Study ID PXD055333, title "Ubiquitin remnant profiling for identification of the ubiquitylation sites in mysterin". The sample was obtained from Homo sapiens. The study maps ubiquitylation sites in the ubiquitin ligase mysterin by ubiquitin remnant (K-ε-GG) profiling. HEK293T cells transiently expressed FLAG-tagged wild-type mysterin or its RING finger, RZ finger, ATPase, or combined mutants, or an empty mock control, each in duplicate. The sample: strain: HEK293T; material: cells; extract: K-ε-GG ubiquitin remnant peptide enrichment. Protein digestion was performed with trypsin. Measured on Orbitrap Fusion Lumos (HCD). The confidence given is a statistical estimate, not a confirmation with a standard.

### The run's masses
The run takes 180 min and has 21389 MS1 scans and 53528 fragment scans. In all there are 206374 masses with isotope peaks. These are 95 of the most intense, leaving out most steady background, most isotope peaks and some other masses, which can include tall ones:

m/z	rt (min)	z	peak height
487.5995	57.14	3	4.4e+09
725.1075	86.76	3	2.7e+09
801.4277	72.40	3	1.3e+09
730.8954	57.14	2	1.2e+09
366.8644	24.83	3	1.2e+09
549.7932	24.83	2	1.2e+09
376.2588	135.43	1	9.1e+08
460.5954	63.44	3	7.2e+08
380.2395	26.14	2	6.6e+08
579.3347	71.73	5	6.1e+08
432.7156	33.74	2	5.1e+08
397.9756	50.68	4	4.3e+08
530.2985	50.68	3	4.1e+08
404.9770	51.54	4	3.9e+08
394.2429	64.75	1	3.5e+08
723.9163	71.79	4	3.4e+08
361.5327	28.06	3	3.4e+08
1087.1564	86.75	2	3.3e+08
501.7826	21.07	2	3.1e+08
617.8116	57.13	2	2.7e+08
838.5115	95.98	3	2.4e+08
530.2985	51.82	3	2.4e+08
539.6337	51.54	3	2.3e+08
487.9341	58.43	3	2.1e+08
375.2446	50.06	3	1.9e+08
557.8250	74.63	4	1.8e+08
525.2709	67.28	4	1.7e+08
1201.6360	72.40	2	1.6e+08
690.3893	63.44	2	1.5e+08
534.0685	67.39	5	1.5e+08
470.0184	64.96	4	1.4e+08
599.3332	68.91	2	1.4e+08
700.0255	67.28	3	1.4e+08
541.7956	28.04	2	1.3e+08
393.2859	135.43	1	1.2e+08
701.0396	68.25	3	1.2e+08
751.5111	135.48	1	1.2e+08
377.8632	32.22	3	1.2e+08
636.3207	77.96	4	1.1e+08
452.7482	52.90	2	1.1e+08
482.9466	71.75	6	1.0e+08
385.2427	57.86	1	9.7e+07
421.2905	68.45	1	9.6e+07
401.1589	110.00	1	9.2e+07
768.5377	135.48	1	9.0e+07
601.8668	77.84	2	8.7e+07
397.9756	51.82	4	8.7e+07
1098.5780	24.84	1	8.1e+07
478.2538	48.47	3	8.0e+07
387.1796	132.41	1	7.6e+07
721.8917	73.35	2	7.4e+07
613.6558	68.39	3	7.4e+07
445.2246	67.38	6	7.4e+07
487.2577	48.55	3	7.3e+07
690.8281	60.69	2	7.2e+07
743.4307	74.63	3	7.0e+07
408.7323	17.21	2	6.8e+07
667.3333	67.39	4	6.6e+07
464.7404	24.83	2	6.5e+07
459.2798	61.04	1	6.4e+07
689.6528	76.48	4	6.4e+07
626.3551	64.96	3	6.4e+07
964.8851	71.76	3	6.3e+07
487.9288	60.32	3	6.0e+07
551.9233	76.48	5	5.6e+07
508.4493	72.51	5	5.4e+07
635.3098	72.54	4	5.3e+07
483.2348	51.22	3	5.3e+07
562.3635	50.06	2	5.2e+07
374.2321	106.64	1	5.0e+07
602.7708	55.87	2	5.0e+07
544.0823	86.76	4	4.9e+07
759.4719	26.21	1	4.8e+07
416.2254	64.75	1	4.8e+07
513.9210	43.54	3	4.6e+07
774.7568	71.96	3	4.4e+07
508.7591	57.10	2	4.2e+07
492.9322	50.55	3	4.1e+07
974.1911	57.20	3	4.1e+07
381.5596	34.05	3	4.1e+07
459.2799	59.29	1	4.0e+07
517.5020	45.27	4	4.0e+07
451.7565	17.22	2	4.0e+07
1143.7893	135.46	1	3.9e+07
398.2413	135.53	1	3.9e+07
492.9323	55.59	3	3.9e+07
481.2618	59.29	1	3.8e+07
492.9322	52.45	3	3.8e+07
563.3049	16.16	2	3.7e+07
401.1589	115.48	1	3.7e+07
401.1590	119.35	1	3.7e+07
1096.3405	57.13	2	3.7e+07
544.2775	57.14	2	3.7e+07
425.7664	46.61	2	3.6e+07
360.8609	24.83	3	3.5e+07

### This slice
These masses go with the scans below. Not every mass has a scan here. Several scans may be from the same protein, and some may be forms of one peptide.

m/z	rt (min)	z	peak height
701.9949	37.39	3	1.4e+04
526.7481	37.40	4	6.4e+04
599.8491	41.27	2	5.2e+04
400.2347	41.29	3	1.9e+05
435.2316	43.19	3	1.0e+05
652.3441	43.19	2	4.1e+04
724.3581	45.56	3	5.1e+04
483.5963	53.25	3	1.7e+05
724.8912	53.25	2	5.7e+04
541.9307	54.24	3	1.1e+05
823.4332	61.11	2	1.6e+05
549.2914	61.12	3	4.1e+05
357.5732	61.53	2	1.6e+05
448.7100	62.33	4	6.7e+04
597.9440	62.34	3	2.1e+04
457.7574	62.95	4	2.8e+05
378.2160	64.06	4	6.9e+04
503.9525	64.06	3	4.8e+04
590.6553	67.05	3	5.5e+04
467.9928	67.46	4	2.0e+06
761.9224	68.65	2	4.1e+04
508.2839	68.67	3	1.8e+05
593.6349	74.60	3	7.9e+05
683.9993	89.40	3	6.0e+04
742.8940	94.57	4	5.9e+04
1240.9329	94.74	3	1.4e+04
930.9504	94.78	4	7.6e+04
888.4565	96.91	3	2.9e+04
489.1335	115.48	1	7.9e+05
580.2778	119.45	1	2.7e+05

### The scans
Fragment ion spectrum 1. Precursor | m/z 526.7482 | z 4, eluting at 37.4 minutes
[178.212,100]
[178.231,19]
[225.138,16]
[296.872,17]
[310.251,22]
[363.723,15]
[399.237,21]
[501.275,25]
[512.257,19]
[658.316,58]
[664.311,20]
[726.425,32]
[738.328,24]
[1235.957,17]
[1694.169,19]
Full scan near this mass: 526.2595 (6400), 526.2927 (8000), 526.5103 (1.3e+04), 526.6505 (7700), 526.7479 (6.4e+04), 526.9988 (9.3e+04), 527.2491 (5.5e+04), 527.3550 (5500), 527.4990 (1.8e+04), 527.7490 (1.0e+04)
Matched peaks: y4 (501.275); y6 +PK (726.425); y6^2+ (363.723); y8^2+ +C[Carbamidomethyl]H (512.257); y10^2+ +YE (658.316); y11^2+ +C[Carbamidomethyl] (738.328); b3 +K[GG]GV (399.237)
Possible peptides:
1. K[GG]GVTEC[Carbamidomethyl]YEC[Carbamidomethyl]HPKPTQR (very likely, 90%)
Source protein: SUMO-activating enzyme subunit 2 (UBA2, Q9UBT2)

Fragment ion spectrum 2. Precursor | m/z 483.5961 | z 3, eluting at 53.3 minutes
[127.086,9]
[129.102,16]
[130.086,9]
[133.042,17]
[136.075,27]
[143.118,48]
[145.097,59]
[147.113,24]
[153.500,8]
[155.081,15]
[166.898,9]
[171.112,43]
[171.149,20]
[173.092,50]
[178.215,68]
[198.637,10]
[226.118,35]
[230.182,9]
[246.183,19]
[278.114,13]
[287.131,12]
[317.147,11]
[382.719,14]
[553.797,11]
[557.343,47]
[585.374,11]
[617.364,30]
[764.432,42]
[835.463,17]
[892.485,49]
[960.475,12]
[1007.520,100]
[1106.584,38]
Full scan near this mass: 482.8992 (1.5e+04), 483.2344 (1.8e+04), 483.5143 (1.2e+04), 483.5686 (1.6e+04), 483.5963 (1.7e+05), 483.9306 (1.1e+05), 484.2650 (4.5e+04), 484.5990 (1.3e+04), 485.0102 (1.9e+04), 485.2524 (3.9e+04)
Matched peaks: y1 +K (147.113); y2 +V (246.183); y4 +K[GG]E (617.364); y5 +F (764.432); y5^2+ (382.719); y6 +A (835.463); y7 +G (892.485); y8 +D (1007.520); y9 +V (1106.584); y9^2+ (553.797); b2 +AT (173.092); y1-H2O (129.102); y1-NH3 (130.086); b2-H2O (155.081); b3-H2O (226.118); a2 (145.097); internal AV-CO (143.118); internal AV (171.112)
Possible peptides:
1. ATAVVDGAFK[GG]EVK (near certain, 99%)
Source protein: Peroxiredoxin-2 (PRDX2, P32119)

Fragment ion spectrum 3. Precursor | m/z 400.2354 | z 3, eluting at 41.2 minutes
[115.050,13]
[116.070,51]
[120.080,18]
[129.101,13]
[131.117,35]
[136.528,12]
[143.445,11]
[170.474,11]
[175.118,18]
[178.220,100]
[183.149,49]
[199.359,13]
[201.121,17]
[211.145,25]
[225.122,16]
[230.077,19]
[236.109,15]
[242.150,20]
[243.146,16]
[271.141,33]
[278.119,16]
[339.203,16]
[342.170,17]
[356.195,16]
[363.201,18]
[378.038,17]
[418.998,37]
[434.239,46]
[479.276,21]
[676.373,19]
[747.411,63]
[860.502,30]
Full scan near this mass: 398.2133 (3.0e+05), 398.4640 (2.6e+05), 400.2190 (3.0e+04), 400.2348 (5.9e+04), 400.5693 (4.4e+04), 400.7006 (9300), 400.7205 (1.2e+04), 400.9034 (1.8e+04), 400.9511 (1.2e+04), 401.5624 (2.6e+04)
Matched peaks: y1 +R (175.118); y3 +TS (363.201); y4 +A (434.239); y5 +K[GG] (676.373); y6 +A (747.411); y7 +L (860.502); y8^2+ +P (479.276); b2 +IQ (242.150); b3 +P (339.203); b2-NH3 (225.122)
Possible peptides:
1. IQPLAK[GG]ATSR (near certain, 99%)
Source protein: Trifunctional purine biosynthetic protein adenosine-3 (GART, P22102)

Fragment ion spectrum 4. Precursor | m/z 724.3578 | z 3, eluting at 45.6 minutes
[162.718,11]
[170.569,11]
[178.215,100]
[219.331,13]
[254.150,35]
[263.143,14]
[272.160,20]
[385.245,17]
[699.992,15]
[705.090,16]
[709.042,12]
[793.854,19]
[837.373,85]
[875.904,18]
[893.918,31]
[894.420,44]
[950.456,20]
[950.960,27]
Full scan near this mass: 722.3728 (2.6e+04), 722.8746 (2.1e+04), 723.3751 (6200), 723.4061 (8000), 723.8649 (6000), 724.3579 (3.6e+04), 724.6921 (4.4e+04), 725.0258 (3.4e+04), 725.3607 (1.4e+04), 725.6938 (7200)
Matched peaks: y13^2+ (793.854); y14^2+ +S (837.373); y15^2+ +I (893.918); y16^2+ +L (950.456); b3 +GTI (272.160); b4 +L (385.245); b3-H2O (254.150); y15^2+ 13C (894.420); y16^2+ 13C (950.960)
Possible peptides:
1. GTILISSEEGETEANNHK[GG]K (toss-up, 50%)
2. GTILISSEEGETEANNHKK[GG] (long shot, 10%)
The fragments leave the site open.
Source protein: SUMO-activating enzyme subunit 2 (UBA2, Q9UBT2), if the peptide is right

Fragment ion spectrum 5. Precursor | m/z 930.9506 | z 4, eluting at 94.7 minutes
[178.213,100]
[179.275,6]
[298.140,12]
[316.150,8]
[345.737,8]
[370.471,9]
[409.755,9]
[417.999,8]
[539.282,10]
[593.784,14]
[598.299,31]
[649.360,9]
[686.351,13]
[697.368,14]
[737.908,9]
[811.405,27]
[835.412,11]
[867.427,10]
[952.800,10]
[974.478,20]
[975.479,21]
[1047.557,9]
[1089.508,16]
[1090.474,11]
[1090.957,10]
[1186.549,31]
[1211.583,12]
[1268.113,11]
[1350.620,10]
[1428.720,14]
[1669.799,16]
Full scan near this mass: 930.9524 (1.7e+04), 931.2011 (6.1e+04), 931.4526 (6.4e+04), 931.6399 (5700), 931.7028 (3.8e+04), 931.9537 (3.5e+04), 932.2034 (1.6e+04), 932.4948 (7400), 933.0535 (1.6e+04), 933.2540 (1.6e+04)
Matched peaks: y4 (598.299); y5 +V (697.368); y6 +N (811.405); y7 +Y (974.478); y8 +D (1089.508); y9 +P (1186.549); y9^2+ (593.784); b3 +ESV (316.150); b7 (867.427); b21^2+ (1268.113); b3-H2O (298.140); b5-H2O (539.282); b6-H2O (686.351); y7 13C (975.479)
Possible peptides:
1. ESVLQFYPK[GG]ANIVAYHDSIMNPDYNVEFFR (very likely, 90%)
Source protein: SUMO-activating enzyme subunit 2 (UBA2, Q9UBT2)

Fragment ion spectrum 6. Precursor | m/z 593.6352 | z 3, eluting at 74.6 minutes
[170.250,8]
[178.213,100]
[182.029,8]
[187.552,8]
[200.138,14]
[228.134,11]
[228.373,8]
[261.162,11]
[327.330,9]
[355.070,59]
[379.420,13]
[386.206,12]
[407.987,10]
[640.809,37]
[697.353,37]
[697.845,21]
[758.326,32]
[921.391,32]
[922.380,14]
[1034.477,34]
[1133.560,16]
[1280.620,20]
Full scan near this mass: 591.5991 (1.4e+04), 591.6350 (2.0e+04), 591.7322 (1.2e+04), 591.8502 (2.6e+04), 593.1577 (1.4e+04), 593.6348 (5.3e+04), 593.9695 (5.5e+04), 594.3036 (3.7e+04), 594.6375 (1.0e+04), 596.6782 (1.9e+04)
Matched peaks: y6 (758.326); y7 +Y (921.391); y8 +L (1034.477); y9 +V (1133.560); y10 +F (1280.620); y10^2+ (640.809); y11^2+ +I (697.353); b4 (386.206); internal NL (228.134); internal IF (261.162)
Possible peptides:
1. ASNLIFVLYHC[Carbamidomethyl]ENAK (very likely, 90%)
Source protein: Multiple inositol polyphosphate phosphatase 1 (MINPP1, Q9UNW1)

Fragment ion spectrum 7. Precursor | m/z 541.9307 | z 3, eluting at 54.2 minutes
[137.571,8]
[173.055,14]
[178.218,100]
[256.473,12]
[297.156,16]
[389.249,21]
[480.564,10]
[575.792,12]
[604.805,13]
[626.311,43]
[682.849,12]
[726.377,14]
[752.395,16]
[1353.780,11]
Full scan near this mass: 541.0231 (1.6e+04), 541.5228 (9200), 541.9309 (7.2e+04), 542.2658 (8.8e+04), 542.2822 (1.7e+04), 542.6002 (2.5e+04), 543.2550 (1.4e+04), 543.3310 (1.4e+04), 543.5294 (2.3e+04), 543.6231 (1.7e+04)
Matched peaks: y2 +K[GG]K (389.249); y5 +SFE (752.395); y8^2+ +NHF (575.792); y9^2+ +T (626.311); y10^2+ +L (682.849); y11^2+ +S (726.377); b2 +N[Deamidated]G (173.055)
Possible peptides:
1. N[Deamidated]GSLTNHFSFEK[GG]K (very likely, 90%)
Source protein: Trifunctional purine biosynthetic protein adenosine-3 (GART, P22102)

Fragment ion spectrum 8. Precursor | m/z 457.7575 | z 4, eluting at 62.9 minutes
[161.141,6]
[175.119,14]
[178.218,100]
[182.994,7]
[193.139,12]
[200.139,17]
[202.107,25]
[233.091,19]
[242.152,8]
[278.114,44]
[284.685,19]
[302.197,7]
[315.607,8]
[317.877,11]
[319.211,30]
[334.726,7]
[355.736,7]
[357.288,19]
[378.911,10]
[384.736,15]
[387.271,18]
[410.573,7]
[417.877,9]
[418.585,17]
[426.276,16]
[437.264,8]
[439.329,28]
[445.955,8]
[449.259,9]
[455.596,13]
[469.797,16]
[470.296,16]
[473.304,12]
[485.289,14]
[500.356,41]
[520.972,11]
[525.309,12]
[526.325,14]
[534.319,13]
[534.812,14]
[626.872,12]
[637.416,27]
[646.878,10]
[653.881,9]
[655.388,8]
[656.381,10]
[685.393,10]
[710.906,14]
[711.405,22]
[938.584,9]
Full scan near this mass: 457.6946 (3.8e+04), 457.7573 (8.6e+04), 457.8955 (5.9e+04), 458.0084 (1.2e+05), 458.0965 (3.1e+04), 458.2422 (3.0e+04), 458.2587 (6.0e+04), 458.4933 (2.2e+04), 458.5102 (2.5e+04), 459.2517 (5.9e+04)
Matched peaks: y1 +R (175.119); y3 +VL (387.271); y4 +L (500.356); y5 +H (637.416); y5^2+ (319.211)
Possible peptides:
1. IADLQGK[GG]TSYHLVLR (very likely, 90%)
Source protein: Leukemia inhibitory factor receptor (LIFR, P42702)

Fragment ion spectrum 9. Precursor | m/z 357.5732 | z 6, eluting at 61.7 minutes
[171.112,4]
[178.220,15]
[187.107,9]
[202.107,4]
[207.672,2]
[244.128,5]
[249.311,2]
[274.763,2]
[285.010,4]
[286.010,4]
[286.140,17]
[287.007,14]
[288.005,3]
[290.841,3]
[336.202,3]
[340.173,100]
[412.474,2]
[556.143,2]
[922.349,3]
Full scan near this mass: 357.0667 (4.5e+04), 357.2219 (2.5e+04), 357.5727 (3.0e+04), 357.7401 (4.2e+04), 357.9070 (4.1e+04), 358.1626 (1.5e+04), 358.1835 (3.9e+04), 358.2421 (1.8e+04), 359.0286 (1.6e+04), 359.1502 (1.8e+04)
Matched peaks: none
Possible peptides: unassigned

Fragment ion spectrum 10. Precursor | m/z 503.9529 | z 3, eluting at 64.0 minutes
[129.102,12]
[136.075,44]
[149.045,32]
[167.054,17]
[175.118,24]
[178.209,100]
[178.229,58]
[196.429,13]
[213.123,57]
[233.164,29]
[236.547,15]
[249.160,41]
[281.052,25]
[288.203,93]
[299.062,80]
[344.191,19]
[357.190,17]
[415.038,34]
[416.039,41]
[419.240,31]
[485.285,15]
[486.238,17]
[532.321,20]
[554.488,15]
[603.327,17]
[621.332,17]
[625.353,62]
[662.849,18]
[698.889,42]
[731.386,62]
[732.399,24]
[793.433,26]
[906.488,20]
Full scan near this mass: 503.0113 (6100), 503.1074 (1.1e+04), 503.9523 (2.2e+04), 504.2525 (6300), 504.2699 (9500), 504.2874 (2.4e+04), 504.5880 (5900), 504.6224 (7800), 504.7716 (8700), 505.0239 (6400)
Matched peaks: y1 +R (175.118); y2 +I (288.203); y6 (793.433); y7 +L (906.488); y9^2+ +TK[GG] (625.353); y10^2+ +F (698.889); b3-H2O (344.191); a2 (233.164)
Possible peptides:
1. LFTK[GG]LFKDDIR (very likely, 85%)
2. LFTKLFK[GG]DDIR (long shot, 15%)
The fragments leave the site open.
Source protein: SUMO-activating enzyme subunit 2 (UBA2, Q9UBT2)

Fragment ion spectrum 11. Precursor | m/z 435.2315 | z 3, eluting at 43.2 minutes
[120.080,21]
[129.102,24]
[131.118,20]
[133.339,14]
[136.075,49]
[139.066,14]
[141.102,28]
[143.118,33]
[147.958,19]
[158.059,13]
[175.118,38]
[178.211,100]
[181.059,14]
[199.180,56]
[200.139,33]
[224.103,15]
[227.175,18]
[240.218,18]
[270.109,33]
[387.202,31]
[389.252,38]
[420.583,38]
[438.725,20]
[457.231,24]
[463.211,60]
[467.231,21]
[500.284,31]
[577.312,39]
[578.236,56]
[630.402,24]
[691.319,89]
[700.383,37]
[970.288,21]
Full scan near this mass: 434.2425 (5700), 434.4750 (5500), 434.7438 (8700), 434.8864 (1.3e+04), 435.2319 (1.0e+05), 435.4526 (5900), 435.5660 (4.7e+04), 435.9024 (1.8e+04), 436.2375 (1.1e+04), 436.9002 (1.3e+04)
Matched peaks: y1 +R (175.118); y3 +QC[Carbamidomethyl] (463.211); y4 +D (578.236); y5 +I (691.319); y6^2+ +K[GG] (467.231); b2 +IL (227.175); a2 (199.180); internal LSGK[GG] (500.284)
Possible peptides:
1. ILSGK[GG]IDQC[Carbamidomethyl]R (near certain, 99%)
Source protein: SUMO-activating enzyme subunit 2 (UBA2, Q9UBT2)

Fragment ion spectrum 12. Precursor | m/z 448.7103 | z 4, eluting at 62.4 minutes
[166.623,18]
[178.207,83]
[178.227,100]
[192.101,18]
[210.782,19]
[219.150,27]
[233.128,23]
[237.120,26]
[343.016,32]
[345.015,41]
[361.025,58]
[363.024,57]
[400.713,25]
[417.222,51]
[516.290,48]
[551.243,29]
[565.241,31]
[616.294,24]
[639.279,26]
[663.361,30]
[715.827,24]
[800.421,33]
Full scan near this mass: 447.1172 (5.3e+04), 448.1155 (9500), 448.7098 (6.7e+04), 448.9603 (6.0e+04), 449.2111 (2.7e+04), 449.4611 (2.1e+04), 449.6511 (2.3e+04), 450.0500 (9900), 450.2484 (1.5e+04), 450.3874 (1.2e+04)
Matched peaks: y3 +NQR (417.222); y4 +V (516.290); y5 +F (663.361); y6 +H (800.421); y6^2+ (400.713); y10^2+ (715.827); b8^2+ (565.241); a2 (233.128)
Possible peptides:
1. PYTC[Carbamidomethyl]FHWHFVNQR (very likely, 90%)
Source protein: RING finger protein unkempt homolog (UNK, Q9C0B0)

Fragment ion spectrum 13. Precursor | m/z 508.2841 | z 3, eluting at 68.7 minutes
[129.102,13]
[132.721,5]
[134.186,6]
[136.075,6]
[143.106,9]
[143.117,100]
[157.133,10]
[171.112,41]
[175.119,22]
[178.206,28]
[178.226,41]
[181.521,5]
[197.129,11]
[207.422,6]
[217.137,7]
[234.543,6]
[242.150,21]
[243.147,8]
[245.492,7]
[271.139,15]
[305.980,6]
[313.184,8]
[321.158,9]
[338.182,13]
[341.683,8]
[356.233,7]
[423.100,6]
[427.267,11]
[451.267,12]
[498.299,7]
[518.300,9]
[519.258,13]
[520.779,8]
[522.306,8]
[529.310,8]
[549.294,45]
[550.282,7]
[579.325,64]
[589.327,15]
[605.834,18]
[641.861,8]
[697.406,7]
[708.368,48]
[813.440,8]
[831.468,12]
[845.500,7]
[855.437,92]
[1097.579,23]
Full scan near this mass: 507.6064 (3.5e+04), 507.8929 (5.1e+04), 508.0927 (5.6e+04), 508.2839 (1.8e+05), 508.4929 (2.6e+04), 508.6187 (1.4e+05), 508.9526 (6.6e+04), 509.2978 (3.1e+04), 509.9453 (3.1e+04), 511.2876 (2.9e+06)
Matched peaks: y1 +R (175.119); y2 +Y (338.182); y3 +I (451.267); y4 +A (522.306); y5 +G (579.325); y6 +E (708.368); y7 +F (855.437); y8 +K[GG] (1097.579); y8^2+ (549.294); y9^2+ +I (605.834); b2 +GL (171.112); b3 +A (242.150); b4 +A (313.184); y2-NH3 (321.158); a2 (143.117); internal AIK[GG] (427.267); internal K[GG]FE (519.258); imm Y (136.075)
Possible peptides:
1. GLAAIK[GG]FEGAIYR (near certain, 99%)
Source protein: Trifunctional purine biosynthetic protein adenosine-3 (GART, P22102)

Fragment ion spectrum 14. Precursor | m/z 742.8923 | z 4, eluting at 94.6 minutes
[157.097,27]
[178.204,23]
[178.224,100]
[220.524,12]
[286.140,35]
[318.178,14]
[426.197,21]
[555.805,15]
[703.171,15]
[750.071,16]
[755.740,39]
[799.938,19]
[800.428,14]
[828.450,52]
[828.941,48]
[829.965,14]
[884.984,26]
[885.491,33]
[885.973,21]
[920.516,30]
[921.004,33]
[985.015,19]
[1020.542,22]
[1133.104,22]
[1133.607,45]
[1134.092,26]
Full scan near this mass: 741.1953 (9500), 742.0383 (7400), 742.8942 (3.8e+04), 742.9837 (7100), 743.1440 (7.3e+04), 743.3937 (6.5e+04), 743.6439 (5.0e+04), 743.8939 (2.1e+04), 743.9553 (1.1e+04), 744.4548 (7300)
Matched peaks: y3 +NGK (318.178); y10^2+ (555.805); y14^2+ (799.938); y15^2+ +G (828.450); y16^2+ +L (884.984); y17^2+ +A (920.516); y21^2+ (1133.104); y21^3+ (755.740); b2 +GV (157.097); b3 +E (286.140); internal PEAQ (426.197); y16^2+ 13C (885.491); y21^2+ 13C (1133.607)
Possible peptides:
1. GVEITGFPEAQALGLEVFHAGTALK[GG]NGK (likely, 80%)
2. GVEITGFPEAQALGLEVFHAGTALKNGK[GG] (long shot, 10%)
The fragments leave the site open.
Source protein: Trifunctional purine biosynthetic protein adenosine-3 (GART, P22102)

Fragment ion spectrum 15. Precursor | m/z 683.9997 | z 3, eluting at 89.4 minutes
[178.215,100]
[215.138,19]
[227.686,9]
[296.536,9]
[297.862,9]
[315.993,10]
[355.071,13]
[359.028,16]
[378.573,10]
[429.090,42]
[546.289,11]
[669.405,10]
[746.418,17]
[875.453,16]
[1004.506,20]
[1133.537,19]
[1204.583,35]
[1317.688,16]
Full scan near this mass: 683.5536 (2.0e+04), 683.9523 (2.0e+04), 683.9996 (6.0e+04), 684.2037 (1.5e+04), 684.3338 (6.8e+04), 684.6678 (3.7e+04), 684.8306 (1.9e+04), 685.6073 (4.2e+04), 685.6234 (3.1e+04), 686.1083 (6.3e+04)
Matched peaks: y3 +K[GG]ER (546.289); y5 +SL (746.418); y6 +E (875.453); y7 +E (1004.506); y8 +E (1133.537); y9 +A (1204.583); y10 +I (1317.688); a2 (215.138)
Possible peptides:
1. ELLDMMIAEEESLK[GG]ER (very likely, 90%)
Source protein: Protein regulator of cytokinesis 1 (PRC1, O43663)

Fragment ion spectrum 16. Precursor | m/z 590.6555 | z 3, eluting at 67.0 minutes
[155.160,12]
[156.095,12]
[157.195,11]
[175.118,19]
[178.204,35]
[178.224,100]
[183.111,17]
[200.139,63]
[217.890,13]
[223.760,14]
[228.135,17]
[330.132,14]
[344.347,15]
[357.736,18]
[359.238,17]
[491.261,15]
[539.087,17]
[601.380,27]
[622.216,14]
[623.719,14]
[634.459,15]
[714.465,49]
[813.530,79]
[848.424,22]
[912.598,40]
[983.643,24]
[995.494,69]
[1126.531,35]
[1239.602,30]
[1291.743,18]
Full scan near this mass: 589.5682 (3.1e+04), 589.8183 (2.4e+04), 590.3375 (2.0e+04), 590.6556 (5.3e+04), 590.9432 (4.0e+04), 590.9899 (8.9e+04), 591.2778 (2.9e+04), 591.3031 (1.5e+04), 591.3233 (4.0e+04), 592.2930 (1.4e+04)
Matched peaks: y1 +R (175.118); y3 +AL (359.238); y4 +K[GG] (601.380); y5 +L (714.465); y5^2+ (357.736); y6 +V (813.530); y7 +V (912.598); y8 +A (983.643); b2 +NL (228.135); a2 (200.139)
Possible peptides:
1. NLNSDDQAVVLK[GG]ALR (near certain, 99%)
Source protein: Rho family-interacting cell polarization regulator 1 (RIPOR1, Q6ZS17)

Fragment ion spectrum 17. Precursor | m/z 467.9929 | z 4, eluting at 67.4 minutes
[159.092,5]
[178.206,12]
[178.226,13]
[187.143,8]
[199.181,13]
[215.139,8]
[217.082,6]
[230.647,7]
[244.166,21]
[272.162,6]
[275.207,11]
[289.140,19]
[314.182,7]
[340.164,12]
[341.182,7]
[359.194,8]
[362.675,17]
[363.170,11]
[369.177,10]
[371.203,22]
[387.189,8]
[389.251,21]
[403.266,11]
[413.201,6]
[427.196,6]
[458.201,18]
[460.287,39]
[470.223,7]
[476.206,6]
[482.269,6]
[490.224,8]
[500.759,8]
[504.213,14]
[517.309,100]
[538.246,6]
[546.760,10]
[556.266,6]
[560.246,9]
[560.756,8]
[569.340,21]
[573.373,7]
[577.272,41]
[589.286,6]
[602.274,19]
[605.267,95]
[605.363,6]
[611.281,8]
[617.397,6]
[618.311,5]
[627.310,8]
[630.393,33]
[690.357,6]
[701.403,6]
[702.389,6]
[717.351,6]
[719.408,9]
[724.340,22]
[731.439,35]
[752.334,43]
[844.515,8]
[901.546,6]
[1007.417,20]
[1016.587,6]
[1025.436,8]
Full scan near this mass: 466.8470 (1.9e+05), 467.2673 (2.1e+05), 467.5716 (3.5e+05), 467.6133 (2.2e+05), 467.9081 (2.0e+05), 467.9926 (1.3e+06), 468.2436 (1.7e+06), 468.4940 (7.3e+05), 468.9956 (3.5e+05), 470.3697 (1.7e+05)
Matched peaks: none
Possible peptides: no reliable match

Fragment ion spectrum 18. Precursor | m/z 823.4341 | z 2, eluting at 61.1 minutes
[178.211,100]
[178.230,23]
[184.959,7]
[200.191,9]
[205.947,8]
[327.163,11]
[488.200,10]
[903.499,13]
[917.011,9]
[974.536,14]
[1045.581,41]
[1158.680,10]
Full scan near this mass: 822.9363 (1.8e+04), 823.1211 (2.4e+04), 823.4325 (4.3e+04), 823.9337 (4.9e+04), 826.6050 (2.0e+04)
Matched peaks: y7 (903.499); y8 +A (974.536); y9 +A (1045.581); y10 +I (1158.680); b5 (488.200)
Possible peptides:
1. ESGVDIAAGNMLVK[GG]K (very likely, 85%)
Source protein: Trifunctional purine biosynthetic protein adenosine-3 (GART, P22102)

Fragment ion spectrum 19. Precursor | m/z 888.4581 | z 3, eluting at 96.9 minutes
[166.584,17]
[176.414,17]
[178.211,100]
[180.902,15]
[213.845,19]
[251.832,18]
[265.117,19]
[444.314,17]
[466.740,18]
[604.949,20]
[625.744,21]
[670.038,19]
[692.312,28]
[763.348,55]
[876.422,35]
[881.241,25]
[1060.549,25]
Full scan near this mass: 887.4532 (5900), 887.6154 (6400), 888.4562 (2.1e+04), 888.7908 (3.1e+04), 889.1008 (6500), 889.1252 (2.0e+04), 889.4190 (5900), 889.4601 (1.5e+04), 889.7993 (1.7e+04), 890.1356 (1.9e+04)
Matched peaks: y4 (692.312); y5 +A (763.348); y6 +L (876.422); y8 +AL (1060.549)
Possible peptides:
1. LESLDISNTSITDITALLAC[Carbamidomethyl]K[GG]DR (toss-up, 60%)
Source protein: Protein zyg-11 homolog B (ZYG11B, Q9C0D3), if the peptide is right

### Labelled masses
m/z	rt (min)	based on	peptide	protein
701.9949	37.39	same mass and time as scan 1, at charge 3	K[GG]GVTEC[Carbamidomethyl]YEC[Carbamidomethyl]HPKPTQR	UBA2
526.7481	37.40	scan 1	K[GG]GVTEC[Carbamidomethyl]YEC[Carbamidomethyl]HPKPTQR	UBA2
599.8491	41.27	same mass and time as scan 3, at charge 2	IQPLAK[GG]ATSR	GART
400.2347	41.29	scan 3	IQPLAK[GG]ATSR	GART
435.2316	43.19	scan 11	ILSGK[GG]IDQC[Carbamidomethyl]R	UBA2
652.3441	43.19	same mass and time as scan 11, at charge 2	ILSGK[GG]IDQC[Carbamidomethyl]R	UBA2
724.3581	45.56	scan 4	GTILISSEEGETEANNHK[GG]K (only a guess)	UBA2, if the peptide is right
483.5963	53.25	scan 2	ATAVVDGAFK[GG]EVK	PRDX2
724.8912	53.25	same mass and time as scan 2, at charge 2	ATAVVDGAFK[GG]EVK	PRDX2
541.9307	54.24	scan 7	N[Deamidated]GSLTNHFSFEK[GG]K	GART
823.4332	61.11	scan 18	ESGVDIAAGNMLVK[GG]K	GART
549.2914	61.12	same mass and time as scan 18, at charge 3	ESGVDIAAGNMLVK[GG]K	GART
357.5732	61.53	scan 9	unassigned	-
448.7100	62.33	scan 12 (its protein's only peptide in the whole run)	PYTC[Carbamidomethyl]FHWHFVNQR	UNK (rests on one peptide)
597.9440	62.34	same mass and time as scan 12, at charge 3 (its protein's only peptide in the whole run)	PYTC[Carbamidomethyl]FHWHFVNQR	UNK (rests on one peptide)
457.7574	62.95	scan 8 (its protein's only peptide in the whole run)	IADLQGK[GG]TSYHLVLR	LIFR (rests on one peptide)
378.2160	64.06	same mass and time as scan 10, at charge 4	LFTK[GG]LFKDDIR (site uncertain)	UBA2
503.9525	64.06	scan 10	LFTK[GG]LFKDDIR (site uncertain)	UBA2
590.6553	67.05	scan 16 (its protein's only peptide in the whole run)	NLNSDDQAVVLK[GG]ALR	RIPOR1 (rests on one peptide)
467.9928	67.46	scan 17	unassigned	-
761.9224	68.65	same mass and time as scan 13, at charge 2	GLAAIK[GG]FEGAIYR	GART
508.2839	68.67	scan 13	GLAAIK[GG]FEGAIYR	GART
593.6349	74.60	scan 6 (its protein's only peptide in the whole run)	ASNLIFVLYHC[Carbamidomethyl]ENAK	MINPP1 (rests on one peptide)
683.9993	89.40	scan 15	ELLDMMIAEEESLK[GG]ER	PRC1
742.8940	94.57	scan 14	GVEITGFPEAQALGLEVFHAGTALK[GG]NGK (site uncertain)	GART
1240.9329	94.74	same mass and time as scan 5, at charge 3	ESVLQFYPK[GG]ANIVAYHDSIMNPDYNVEFFR	UBA2
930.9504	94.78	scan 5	ESVLQFYPK[GG]ANIVAYHDSIMNPDYNVEFFR	UBA2
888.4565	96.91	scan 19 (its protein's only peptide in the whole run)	LESLDISNTSITDITALLAC[Carbamidomethyl]K[GG]DR (uncertain)	ZYG11B, if the peptide is right (rests on one peptide)
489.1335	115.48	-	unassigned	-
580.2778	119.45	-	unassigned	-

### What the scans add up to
- Scans 1, 5, 10 and 11: 4 peptides of SUMO-activating enzyme subunit 2 (UBA2, Q9UBT2). These scans cover residues 78-107, 153-168, 254-264 and 405-414 of its 640 residues. Scan 4 may belong here too.
- Scans 3, 7, 13, 14 and 18: 5 peptides of Trifunctional purine biosynthetic protein adenosine-3 (GART, P22102). These scans cover residues 351-378, 406-418, 439-463 and 794-806 of its 1010 residues.